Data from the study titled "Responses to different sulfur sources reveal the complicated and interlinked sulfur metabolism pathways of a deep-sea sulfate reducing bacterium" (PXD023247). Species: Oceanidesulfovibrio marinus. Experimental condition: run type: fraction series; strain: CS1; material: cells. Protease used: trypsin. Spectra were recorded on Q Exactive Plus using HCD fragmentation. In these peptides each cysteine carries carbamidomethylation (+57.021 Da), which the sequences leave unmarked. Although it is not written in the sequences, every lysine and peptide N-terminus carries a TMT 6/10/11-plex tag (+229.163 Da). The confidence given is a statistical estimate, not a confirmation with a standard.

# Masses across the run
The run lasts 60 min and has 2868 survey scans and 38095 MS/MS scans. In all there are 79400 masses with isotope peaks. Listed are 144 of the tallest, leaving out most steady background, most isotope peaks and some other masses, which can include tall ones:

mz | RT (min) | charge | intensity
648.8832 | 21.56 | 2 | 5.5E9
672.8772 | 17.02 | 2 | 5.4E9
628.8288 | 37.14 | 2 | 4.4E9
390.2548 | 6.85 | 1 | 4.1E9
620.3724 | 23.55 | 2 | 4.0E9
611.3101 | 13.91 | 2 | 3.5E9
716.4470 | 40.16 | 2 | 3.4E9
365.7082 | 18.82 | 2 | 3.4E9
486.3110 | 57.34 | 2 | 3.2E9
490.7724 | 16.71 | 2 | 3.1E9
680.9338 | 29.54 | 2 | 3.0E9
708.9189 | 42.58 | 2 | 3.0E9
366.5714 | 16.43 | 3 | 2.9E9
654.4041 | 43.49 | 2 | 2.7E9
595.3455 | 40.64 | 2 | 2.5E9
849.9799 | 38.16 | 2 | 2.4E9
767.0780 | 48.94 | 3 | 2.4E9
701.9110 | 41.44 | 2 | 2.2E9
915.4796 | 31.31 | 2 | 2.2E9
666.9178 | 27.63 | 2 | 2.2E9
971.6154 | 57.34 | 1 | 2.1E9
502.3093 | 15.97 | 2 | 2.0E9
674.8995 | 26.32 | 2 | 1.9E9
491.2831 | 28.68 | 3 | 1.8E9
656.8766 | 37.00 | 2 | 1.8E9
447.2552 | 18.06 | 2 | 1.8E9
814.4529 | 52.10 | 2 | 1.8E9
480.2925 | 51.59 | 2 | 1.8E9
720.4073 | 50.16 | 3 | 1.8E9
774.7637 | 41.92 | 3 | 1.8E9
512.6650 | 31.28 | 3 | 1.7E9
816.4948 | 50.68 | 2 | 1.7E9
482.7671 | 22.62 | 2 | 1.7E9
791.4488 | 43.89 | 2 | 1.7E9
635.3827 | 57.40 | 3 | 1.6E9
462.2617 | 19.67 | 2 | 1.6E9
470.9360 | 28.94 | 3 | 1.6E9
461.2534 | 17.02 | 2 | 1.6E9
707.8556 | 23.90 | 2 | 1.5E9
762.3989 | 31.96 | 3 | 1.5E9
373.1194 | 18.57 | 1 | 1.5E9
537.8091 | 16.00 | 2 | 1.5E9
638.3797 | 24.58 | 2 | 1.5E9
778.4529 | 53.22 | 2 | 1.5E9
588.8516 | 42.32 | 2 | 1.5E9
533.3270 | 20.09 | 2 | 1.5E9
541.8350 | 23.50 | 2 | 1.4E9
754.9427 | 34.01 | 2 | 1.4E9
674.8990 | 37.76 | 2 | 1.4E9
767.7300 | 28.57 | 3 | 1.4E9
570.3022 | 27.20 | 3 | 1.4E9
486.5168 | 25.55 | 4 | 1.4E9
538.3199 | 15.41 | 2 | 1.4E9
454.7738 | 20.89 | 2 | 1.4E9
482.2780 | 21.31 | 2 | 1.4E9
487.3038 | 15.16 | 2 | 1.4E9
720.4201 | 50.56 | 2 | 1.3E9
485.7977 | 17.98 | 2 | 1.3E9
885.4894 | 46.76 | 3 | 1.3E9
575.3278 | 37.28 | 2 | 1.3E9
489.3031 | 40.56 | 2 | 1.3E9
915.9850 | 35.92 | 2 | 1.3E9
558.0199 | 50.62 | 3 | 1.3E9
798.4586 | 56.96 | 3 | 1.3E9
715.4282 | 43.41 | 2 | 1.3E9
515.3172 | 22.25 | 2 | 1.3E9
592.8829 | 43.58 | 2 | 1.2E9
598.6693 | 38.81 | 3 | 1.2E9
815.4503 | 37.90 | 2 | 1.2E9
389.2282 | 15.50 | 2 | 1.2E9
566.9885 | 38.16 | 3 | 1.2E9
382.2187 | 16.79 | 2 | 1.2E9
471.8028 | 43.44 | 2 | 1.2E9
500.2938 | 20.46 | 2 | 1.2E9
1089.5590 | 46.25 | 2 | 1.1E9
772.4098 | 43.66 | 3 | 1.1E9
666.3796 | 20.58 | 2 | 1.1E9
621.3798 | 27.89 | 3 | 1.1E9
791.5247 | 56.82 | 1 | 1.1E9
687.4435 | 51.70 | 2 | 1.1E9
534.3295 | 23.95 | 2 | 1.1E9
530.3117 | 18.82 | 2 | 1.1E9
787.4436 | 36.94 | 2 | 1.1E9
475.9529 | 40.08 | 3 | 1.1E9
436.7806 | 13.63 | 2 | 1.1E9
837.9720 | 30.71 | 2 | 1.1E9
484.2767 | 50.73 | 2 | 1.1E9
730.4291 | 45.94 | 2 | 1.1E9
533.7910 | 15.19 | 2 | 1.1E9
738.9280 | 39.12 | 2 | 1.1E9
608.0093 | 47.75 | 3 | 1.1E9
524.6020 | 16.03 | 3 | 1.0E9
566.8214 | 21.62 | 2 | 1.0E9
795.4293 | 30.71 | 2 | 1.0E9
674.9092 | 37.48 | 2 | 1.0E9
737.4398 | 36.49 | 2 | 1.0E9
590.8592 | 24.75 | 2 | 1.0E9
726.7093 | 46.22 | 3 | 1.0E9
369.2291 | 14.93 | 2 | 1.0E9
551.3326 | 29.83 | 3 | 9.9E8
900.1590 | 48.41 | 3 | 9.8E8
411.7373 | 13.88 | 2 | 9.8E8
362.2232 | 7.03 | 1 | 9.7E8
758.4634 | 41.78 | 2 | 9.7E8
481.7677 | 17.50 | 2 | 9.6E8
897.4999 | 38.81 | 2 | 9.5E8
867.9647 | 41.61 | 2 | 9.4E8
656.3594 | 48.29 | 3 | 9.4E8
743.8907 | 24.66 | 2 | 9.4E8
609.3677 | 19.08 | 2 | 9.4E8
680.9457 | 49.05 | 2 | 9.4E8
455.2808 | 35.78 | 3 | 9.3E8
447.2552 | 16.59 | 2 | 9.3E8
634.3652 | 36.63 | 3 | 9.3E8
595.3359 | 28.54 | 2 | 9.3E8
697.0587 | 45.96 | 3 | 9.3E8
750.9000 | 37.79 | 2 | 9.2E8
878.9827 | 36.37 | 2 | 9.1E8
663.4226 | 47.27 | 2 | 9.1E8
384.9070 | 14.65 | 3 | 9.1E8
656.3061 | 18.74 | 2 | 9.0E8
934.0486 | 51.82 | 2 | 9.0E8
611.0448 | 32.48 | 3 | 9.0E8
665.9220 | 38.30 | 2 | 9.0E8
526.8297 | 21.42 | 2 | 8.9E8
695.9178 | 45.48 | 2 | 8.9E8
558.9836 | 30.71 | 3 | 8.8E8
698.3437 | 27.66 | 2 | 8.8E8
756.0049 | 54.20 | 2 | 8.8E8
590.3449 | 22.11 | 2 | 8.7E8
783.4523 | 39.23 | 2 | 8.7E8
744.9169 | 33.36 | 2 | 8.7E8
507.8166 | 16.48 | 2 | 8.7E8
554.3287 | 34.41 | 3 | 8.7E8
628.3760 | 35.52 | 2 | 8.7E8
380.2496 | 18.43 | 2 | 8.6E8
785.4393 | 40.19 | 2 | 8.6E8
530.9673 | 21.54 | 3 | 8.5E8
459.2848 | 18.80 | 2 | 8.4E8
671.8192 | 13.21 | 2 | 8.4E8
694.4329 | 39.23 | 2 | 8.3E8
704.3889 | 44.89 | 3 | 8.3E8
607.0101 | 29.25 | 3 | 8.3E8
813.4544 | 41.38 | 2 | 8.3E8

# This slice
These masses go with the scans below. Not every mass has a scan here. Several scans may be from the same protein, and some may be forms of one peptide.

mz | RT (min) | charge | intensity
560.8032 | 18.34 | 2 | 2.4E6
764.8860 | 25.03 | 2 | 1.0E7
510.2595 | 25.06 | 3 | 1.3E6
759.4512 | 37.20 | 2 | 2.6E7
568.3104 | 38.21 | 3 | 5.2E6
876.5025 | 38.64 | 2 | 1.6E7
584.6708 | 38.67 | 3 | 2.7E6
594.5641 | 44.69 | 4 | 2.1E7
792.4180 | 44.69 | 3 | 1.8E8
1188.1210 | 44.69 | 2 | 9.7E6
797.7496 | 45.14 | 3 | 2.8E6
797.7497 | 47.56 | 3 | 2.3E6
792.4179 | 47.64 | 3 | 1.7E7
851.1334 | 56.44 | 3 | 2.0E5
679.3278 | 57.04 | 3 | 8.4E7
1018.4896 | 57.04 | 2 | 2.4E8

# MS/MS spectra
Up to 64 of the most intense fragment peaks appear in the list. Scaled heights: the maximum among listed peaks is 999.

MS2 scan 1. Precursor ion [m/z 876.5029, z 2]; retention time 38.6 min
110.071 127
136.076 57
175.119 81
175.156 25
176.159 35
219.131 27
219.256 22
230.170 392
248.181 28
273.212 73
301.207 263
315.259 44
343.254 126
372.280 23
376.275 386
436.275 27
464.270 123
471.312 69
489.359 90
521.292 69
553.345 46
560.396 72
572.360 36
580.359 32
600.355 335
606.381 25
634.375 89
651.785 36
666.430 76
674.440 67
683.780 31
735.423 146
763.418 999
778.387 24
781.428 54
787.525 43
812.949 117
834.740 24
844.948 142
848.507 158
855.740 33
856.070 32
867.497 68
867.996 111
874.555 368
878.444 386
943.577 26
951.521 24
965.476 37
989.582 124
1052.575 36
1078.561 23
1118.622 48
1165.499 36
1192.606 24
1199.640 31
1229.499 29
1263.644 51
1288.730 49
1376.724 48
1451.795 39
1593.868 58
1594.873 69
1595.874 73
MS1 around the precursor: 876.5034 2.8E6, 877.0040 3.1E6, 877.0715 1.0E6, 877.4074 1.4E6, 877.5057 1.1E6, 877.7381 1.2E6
Call: AYGLEDSINAIK (0.99)
Fragment assignments: 136.076 [imm(Y)] | 230.170 [intact tag] | 273.212 [a1] | 301.207 [b1] | 376.275 [y1] | 436.275 [a2] | 464.270 [b2] | 489.359 [y2] | 521.292 [b3] | 560.396 [y3] | 606.381 [a4] | 634.375 [b4] | 674.440 [y4] | 735.423 [a5] | 763.418 [b5] | 787.525 [y5] | 867.497 [parent-H2O++] | 867.996 [parent-H2O++ isotope] | 874.555 [y6] | 878.444 [b6] | 965.476 [b7] | 989.582 [y7] | 1078.561 [b8] | 1118.622 [y8] | 1192.606 [b9] | 1263.644 [b10] | 1288.730 [y10] | 1376.724 [b11] | 1451.795 [y11]

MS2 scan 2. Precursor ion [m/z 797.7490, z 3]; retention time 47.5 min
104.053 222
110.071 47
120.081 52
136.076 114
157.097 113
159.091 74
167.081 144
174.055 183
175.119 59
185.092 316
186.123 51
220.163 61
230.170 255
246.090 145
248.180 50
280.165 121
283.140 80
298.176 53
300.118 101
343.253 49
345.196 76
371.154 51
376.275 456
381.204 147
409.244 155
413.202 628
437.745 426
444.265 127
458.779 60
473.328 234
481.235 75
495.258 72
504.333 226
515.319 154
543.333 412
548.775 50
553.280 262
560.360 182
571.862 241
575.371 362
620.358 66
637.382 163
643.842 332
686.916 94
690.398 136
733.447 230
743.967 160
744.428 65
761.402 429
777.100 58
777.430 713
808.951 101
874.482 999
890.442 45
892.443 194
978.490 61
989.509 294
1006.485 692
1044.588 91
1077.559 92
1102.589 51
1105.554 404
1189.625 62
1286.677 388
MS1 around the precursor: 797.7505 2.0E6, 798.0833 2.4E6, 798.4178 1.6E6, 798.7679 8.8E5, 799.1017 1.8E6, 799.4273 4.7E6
Call: DVVW[Dioxidation]MNVPSIDPSDAQK (0.90)
Fragment assignments: 104.053 [imm(M)] | 157.097 [int(PS-CO)] | 159.091 [imm(W)] | 167.081 [int(PS-H2O)] | 185.092 [int(PS)] | 230.170 [intact tag] | 246.090 [int(MN)] | 280.165 [int(PSI-H2O)] | 298.176 [int(PSI)] | 300.118 [int(DPS)] | 345.196 [b1] | 371.154 [int(PSDA)] | 376.275 [y1] | 413.202 [int(PSID)] | 437.745 [y6++] | 444.265 [b2] | 495.258 [y7++] | 504.333 [y2] | 543.333 [b3] | 575.371 [y3] | 643.842 [y10++] | 690.398 [y4] | 761.402 [b4] | 777.430 [y5] | 874.482 [y6] | 892.443 [b5] | 978.490 [a6] | 989.509 [y7] | 1006.485 [b6] | 1077.559 [a7] | 1102.589 [y8] | 1105.554 [b7] | 1189.625 [y9] | 1286.677 [y10]

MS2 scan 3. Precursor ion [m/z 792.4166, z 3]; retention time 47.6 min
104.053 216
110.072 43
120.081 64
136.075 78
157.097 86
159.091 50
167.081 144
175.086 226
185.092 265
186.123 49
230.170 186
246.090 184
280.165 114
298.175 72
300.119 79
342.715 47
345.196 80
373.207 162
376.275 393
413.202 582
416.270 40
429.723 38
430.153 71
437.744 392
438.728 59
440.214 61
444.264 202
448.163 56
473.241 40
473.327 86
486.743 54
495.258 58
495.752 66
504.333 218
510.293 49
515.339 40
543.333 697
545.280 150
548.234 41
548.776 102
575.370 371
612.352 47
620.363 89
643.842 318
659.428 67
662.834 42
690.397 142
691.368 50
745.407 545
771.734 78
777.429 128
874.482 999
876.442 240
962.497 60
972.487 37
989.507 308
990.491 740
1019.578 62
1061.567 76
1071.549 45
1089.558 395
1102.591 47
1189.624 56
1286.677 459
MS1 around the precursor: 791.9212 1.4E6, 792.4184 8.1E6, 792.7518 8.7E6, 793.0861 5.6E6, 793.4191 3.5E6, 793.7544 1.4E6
Relative to scan 2, this peptide measures about 16.00 Da lighter. The peaks in common include that scan's y6, y6++, y7, y7++, y8, y9, y10 and y10++. Moved by the same mass: that scan's b4 to 745.407, b5 to 876.442, b6 to 990.491, b7 to 1089.558.
Call: DVVW[Oxidation]MNVPSIDPSDAQK (0.80) / DVVWM[Oxidation]NVPSIDPSDAQK (0.20)
Positional isomers that this scan does not fully resolve.
Fragment assignments, taking the likeliest candidate: 104.053 [imm(M)] | 157.097 [int(PS-CO)] | 159.091 [imm(W)] | 167.081 [int(PS-H2O)] | 185.092 [int(PS)] | 230.170 [intact tag] | 246.090 [int(MN)] | 280.165 [int(PSI-H2O)] | 298.175 [int(PSI)] | 300.119 [int(DPS)] | 345.196 [b1] | 376.275 [y1] | 413.202 [int(PSID)] | 416.270 [a2] | 437.744 [y6++] | 444.264 [b2] | 448.163 [int(W[Oxidation]MN)] | 486.743 [y7-NH3++] | 495.258 [y7++] | 504.333 [y2] | 515.339 [a3] | 543.333 [b3] | 575.370 [y3] | 643.842 [y10++] | 690.397 [y4] | 745.407 [b4] | 777.429 [y5] | 874.482 [y6] | 876.442 [b5] | 962.497 [a6] | 972.487 [b6-H2O] | 989.507 [y7] | 990.491 [b6] | 1061.567 [a7] | 1071.549 [b7-H2O] | 1089.558 [b7] | 1102.591 [y8] | 1189.624 [y9] | 1286.677 [y10]

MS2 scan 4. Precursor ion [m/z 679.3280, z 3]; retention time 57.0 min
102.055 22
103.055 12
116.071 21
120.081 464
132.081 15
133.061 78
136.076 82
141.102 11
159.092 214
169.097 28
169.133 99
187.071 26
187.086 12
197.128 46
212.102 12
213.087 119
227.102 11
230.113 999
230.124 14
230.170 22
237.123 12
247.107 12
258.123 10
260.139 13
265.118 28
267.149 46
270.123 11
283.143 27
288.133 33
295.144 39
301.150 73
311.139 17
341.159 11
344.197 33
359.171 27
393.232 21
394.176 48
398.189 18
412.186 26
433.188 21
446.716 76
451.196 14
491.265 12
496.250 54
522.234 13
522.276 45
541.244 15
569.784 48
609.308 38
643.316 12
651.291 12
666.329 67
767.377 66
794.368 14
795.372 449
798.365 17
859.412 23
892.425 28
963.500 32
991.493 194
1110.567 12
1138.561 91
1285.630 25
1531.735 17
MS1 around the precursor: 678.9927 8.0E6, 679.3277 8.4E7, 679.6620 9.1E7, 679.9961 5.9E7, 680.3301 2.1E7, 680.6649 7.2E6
Call: YESGEPVFFYTWAPN (0.99)
Fragment assignments: 102.055 [imm(E)] | 120.081 [imm(F)] | 133.061 [y1] | 136.076 [imm(Y)] | 141.102 [int(AP-CO)] | 159.092 [imm(W)] | 169.097 [int(AP)] | 169.133 [int(PV-CO)] | 187.071 [int(GE)] | 197.128 [int(PV)] | 212.102 [y2-H2O] | 213.087 [y2-NH3] | 227.102 [int(EP)] | 230.113 [y2] | 230.170 [intact tag] | 237.123 [int(YT-CO)] | 247.107 [int(YT-H2O)] | 258.123 [int(WA)] | 260.139 [int(TW-CO)] | 265.118 [int(YT)] | 267.149 [int(FF-CO)] | 270.123 [int(TW-H2O)] | 283.143 [int(FY-CO)] | 288.133 [int(TW)] | 295.144 [int(FF)] | 301.150 [y3] | 311.139 [int(FY)] | 341.159 [int(TWA-H2O)] | 344.197 [int(PVF)] | 359.171 [int(TWA)] | 393.232 [b1] | 394.176 [int(FYT-H2O)] | 412.186 [int(FYT)] | 433.188 [int(YTW-H2O)] | 451.196 [int(YTW)] | 491.265 [int(PVFF)] | 522.234 [int(YTWA)] | 522.276 [b2] | 609.308 [b3] | 666.329 [b4] | 767.377 [a5] | 795.372 [b5] | 892.425 [b6] | 963.500 [a7] | 991.493 [b7] | 1110.567 [a8] | 1138.561 [b8] | 1285.630 [b9] | 1531.735 [b11-H2O]

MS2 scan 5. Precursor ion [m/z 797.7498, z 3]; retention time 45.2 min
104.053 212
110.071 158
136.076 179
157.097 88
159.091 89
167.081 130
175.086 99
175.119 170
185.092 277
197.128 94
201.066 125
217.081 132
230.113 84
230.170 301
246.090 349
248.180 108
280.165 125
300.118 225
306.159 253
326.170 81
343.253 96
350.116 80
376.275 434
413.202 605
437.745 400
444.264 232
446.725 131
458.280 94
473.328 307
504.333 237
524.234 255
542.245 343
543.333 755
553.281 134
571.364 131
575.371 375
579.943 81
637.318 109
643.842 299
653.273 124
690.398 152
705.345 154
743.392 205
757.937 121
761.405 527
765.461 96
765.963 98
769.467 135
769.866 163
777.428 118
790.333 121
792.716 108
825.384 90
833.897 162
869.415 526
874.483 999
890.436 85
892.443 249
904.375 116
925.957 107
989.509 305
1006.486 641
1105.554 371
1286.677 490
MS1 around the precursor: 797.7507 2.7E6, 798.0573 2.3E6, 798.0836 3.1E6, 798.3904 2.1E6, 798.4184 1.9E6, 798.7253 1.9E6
The same precursor as scan 2, but 2 min earlier. The peaks in common include scan 2's y3, y4, y5, y6, y6++, y7, y10 and y10++.
Call: DVVW[Dioxidation]MNVPSIDPSDAQK (0.90)
Fragment assignments: 104.053 [imm(M)] | 157.097 [int(PS-CO)] | 159.091 [imm(W)] | 167.081 [int(PS-H2O)] | 185.092 [int(PS)] | 197.128 [int(VP)] | 230.170 [intact tag] | 246.090 [int(MN)] | 300.118 [int(DPS)] | 326.170 [int(IDP)] | 350.116 [int(W[Dioxidation]M)] | 376.275 [y1] | 413.202 [int(PSID)] | 437.745 [y6++] | 444.264 [b2] | 504.333 [y2] | 543.333 [b3] | 575.371 [y3] | 643.842 [y10++] | 690.398 [y4] | 743.392 [b4-H2O] | 761.405 [b4] | 777.428 [y5] | 874.483 [y6] | 892.443 [b5] | 989.509 [y7] | 1006.486 [b6] | 1105.554 [b7] | 1286.677 [y10]

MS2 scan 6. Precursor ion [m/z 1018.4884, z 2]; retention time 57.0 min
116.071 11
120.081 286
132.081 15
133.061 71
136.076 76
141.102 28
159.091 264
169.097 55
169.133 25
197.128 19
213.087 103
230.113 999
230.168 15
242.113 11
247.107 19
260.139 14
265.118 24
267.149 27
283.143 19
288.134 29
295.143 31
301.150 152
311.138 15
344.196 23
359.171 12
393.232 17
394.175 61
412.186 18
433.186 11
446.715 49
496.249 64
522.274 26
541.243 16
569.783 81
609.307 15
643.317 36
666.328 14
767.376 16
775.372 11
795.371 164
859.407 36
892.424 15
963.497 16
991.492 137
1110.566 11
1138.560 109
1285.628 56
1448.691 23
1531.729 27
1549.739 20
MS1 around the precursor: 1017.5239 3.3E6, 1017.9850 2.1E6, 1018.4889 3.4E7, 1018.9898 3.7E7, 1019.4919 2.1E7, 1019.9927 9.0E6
Same neutral mass as scan 4, at another charge and at about the same time. Shared peaks include that scan's b5, b6, b7, b8, b9, y1, y2 and y3.
Call: YESGEPVFFYTWAPN (0.99)
Fragment assignments: 120.081 [imm(F)] | 133.061 [y1] | 136.076 [imm(Y)] | 141.102 [int(AP-CO)] | 159.091 [imm(W)] | 169.097 [int(AP)] | 169.133 [int(PV-CO)] | 197.128 [int(PV)] | 213.087 [y2-NH3] | 230.113 [y2] | 230.168 [intact tag] | 247.107 [int(YT-H2O)] | 260.139 [int(TW-CO)] | 265.118 [int(YT)] | 267.149 [int(FF-CO)] | 283.143 [int(FY-CO)] | 288.134 [int(TW)] | 295.143 [int(FF)] | 301.150 [y3] | 311.138 [int(FY)] | 344.196 [int(PVF)] | 359.171 [int(TWA)] | 393.232 [b1] | 394.175 [int(FYT-H2O)] | 412.186 [int(FYT)] | 522.274 [b2] | 609.307 [b3] | 666.328 [b4] | 767.376 [a5] | 795.371 [b5] | 892.424 [b6] | 963.497 [a7] | 991.492 [b7] | 1110.566 [a8] | 1138.560 [b8] | 1285.628 [b9] | 1448.691 [b10] | 1531.729 [b11-H2O] | 1549.739 [b11]

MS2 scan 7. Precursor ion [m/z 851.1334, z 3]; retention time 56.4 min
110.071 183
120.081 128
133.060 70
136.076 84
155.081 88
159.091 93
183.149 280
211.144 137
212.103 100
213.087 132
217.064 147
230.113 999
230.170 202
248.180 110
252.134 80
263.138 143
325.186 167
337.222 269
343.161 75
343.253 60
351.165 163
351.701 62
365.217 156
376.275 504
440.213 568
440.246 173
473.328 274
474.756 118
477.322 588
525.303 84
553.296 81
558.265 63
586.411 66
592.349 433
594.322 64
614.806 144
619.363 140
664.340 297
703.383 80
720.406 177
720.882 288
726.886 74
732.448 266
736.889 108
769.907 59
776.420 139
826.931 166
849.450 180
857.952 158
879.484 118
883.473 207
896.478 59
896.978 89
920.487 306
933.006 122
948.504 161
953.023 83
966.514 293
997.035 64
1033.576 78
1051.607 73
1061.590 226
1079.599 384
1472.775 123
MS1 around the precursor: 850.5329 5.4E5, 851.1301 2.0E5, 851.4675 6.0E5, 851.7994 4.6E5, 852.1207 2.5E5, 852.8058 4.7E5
Call: LFEIM[Oxidation]SIPLNDIAEQN[Deamidated]TK (0.99)
Fragment assignments: 120.081 [imm(F)] | 230.170 [intact tag] | 325.186 [int(PLN)] | 343.161 [int(LND)] | 343.253 [b1] | 351.701 [y4-H2O++] | 376.275 [y1] | 440.213 [int(PLND)] | 477.322 [y2] | 553.296 [int(PLNDI)] | 592.349 [y3] | 619.363 [b3] | 703.383 [y4-NH3] | 720.406 [y4] | 732.448 [b4] | 736.889 [y11++] | 849.450 [y5] | 879.484 [b5] | 920.487 [y6] | 948.504 [b6-H2O] | 966.514 [b6] | 1033.576 [y7] | 1051.607 [a7] | 1061.590 [b7-H2O] | 1079.599 [b7] | 1472.775 [y11]

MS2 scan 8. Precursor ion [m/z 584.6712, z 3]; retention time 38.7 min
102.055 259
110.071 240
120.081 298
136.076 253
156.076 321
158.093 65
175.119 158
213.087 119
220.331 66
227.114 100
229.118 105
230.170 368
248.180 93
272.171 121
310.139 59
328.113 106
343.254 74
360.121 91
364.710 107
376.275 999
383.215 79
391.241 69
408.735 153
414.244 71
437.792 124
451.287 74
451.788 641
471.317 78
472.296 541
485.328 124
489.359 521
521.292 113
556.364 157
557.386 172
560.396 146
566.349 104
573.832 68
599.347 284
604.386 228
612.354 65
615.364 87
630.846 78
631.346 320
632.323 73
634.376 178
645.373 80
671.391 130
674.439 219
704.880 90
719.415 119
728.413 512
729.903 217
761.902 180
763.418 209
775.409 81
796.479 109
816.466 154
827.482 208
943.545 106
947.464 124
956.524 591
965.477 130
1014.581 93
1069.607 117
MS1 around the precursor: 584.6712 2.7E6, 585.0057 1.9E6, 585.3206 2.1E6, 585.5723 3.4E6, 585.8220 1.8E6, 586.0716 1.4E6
Same neutral mass as scan 1, at another charge and at about the same time. Shared peaks include scan 1's b3, b4, b5, b7, y1, y2, y3 and y4.
Call: AYGLEDSINAIK (0.99)
Fragment assignments: 102.055 [imm(E)] | 136.076 [imm(Y)] | 230.170 [intact tag] | 376.275 [y1] | 489.359 [y2] | 521.292 [b3] | 560.396 [y3] | 634.376 [b4] | 674.439 [y4] | 763.418 [b5] | 947.464 [b7-H2O] | 965.477 [b7]

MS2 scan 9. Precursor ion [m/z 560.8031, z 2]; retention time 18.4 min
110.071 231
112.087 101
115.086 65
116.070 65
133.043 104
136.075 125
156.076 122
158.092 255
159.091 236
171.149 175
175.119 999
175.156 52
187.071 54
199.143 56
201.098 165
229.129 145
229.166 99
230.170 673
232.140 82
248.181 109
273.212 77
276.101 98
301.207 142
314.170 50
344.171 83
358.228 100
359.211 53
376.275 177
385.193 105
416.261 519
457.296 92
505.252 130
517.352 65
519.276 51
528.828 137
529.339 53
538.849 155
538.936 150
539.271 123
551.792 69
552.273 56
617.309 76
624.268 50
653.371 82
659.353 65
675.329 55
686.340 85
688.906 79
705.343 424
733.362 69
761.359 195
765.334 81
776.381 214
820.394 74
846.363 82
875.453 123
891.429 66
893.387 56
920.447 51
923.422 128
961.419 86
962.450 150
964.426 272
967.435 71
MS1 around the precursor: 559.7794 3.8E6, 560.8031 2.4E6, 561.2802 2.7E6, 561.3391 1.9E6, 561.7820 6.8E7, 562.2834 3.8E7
Call: ASMADAVAR (0.99)
Fragment assignments: 112.087 [imm(R-NH3)] | 158.092 [y1-NH3] | 175.119 [y1] | 229.129 [y2-NH3] | 230.170 [intact tag] | 273.212 [a1] | 301.207 [b1] | 416.261 [y4] | 519.276 [b3] | 551.792 [parent-H2O++] | 705.343 [b5] | 733.362 [y7] | 776.381 [b6] | 820.394 [y8] | 875.453 [b7]

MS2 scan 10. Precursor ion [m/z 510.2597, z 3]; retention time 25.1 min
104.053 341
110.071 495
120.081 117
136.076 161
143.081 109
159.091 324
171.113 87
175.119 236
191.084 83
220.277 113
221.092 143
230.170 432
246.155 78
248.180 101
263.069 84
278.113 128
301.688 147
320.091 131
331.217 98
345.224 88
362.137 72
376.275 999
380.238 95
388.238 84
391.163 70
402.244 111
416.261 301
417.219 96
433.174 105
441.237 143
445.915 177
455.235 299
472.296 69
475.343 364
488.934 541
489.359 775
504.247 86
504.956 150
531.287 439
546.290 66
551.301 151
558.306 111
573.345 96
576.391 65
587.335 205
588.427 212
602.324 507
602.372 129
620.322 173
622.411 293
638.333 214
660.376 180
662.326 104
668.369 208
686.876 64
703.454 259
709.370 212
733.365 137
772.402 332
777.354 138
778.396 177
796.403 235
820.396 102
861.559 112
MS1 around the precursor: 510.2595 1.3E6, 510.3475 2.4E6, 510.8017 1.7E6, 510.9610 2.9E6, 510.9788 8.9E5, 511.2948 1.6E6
Relative to scan 9, this peptide measures about 408.17 Da heavier. Recurring here: that scan's y1, y4, y7 and y8. Moved by the same mass: scan 9's b1 to 709.370 (b5 here).
Call: ASYSASMADAVAR (0.99)
Fragment assignments: 104.053 [imm(M)] | 136.076 [imm(Y)] | 175.119 [y1] | 230.170 [intact tag] | 246.155 [y2] | 345.224 [y3] | 388.238 [b2] | 416.261 [y4] | 531.287 [y5] | 551.301 [b3] | 602.324 [y6] | 620.322 [b4-H2O] | 638.333 [b4] | 709.370 [b5] | 733.365 [y7] | 778.396 [b6-H2O] | 796.403 [b6] | 820.396 [y8]

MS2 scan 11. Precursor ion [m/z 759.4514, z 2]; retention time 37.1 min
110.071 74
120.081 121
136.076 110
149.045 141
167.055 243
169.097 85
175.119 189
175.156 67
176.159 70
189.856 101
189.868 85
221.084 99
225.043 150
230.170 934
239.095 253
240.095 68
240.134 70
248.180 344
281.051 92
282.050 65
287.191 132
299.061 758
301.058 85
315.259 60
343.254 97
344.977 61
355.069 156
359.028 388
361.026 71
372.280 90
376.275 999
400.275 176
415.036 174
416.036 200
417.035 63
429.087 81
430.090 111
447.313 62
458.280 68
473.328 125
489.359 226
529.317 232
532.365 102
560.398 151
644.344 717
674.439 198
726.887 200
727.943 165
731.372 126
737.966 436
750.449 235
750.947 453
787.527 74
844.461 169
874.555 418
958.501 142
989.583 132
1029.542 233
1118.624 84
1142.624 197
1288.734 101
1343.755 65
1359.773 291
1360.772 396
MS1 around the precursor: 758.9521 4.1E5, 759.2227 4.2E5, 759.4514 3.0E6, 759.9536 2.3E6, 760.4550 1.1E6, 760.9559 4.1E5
Relative to scan 1, the neutral mass is about 234.10 Da lighter. The peaks in common include scan 1's y1, y2, y3, y4, y5, y6, y7 and y8. Shifted by that mass: that scan's b3 to 287.191 (b1 here), b4 to 400.275 (b2 here), b5 to 529.317 (b3 here), b6 to 644.344 (b4 here), b7 to 731.372 (b5 here).
Call: GLEDSINAIK (0.99)
Fragment assignments: 230.170 [intact tag] | 287.191 [b1] | 372.280 [a2] | 376.275 [y1] | 400.275 [b2] | 489.359 [y2] | 529.317 [b3] | 560.398 [y3] | 644.344 [b4] | 674.439 [y4] | 731.372 [b5] | 750.449 [parent-H2O++] | 787.527 [y5] | 844.461 [b6] | 874.555 [y6] | 958.501 [b7] | 989.583 [y7] | 1029.542 [b8] | 1118.624 [y8] | 1142.624 [b9]

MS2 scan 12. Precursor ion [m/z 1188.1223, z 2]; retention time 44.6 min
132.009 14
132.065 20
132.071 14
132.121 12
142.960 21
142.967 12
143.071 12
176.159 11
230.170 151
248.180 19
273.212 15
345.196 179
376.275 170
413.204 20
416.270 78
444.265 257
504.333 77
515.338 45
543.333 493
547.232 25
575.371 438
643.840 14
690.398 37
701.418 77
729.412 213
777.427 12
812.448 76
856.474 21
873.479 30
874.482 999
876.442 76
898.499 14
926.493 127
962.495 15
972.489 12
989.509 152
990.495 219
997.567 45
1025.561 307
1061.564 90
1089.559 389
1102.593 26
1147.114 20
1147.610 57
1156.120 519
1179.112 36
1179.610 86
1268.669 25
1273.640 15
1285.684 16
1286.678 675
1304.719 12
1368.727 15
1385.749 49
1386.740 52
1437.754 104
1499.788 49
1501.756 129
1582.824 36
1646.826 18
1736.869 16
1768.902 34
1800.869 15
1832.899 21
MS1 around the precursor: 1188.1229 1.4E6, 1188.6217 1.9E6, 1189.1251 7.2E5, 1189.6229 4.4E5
Against scan 2, the neutral mass is about 16.00 Da lighter. Shared peaks include scan 2's y3, y4, y5, y6, y7, y8, y10 and y10++. Shifted by that mass: scan 2's b5 to 876.442, b6 to 990.495, b7 to 1089.559.
Call: DVVWM[Oxidation]NVPSIDPSDAQK (0.99)
Fragment assignments: 230.170 [intact tag] | 345.196 [b1] | 376.275 [y1] | 413.204 [int(PSID)] | 416.270 [a2] | 444.265 [b2] | 504.333 [y2] | 515.338 [a3] | 543.333 [b3] | 547.232 [int(VWM[Oxidation]N)] | 575.371 [y3] | 643.840 [y10++] | 690.398 [y4] | 701.418 [a4] | 729.412 [b4] | 777.427 [y5] | 812.448 [b5-CH4SO] | 856.474 [y6-H2O] | 874.482 [y6] | 876.442 [b5] | 926.493 [b6-CH4SO] | 962.495 [a6] | 972.489 [b6-H2O] | 989.509 [y7] | 990.495 [b6] | 1025.561 [b7-CH4SO] | 1061.564 [a7] | 1089.559 [b7] | 1102.593 [y8] | 1156.120 [parent-CH4SO++] | 1179.112 [parent-H2O++] | 1179.610 [parent-NH3++] | 1268.669 [y10-H2O] | 1273.640 [b9] | 1286.678 [y10] | 1368.727 [b10-H2O] | 1385.749 [y11] | 1386.740 [b10] | 1437.754 [b11-CH4SO] | 1499.788 [y12] | 1501.756 [b11] | 1582.824 [y13-CH4SO] | 1646.826 [y13] | 1736.869 [b14-CH4SO] | 1768.902 [y14-CH4SO] | 1800.869 [b14] | 1832.899 [y14]

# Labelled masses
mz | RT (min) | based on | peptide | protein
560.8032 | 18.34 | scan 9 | ASMADAVAR | proX
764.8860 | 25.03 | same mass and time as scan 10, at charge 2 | ASYSASMADAVAR | proX
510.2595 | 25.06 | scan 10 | ASYSASMADAVAR | proX
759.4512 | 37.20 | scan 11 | GLEDSINAIK | proX
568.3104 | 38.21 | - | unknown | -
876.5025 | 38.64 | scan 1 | AYGLEDSINAIK | proX
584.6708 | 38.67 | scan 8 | AYGLEDSINAIK | proX
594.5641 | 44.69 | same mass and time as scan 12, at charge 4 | DVVWM[Oxidation]NVPSIDPSDAQK | proX
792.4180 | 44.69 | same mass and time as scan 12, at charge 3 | DVVWM[Oxidation]NVPSIDPSDAQK | proX
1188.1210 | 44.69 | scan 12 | DVVWM[Oxidation]NVPSIDPSDAQK | proX
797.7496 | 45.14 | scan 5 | DVVW[Dioxidation]MNVPSIDPSDAQK | proX
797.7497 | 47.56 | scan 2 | DVVW[Dioxidation]MNVPSIDPSDAQK | proX
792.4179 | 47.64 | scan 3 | DVVW[Oxidation]MNVPSIDPSDAQK (site uncertain) | proX
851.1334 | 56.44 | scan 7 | LFEIM[Oxidation]SIPLNDIAEQN[Deamidated]TK | proX
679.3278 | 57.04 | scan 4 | YESGEPVFFYTWAPN | proX
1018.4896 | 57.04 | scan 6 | YESGEPVFFYTWAPN | proX

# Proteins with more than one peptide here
- Scans 1, 2, 3, 4, 5, 6, 7, 8, 9, 10, 11 and 12: 7 peptides of Glycine betaine/L-proline ABC transporter substrate-binding protein ProX (proX, A0A6P1ZF96). These scans cover residues 176-215, 226-242 and 288-305 of its 343 residues.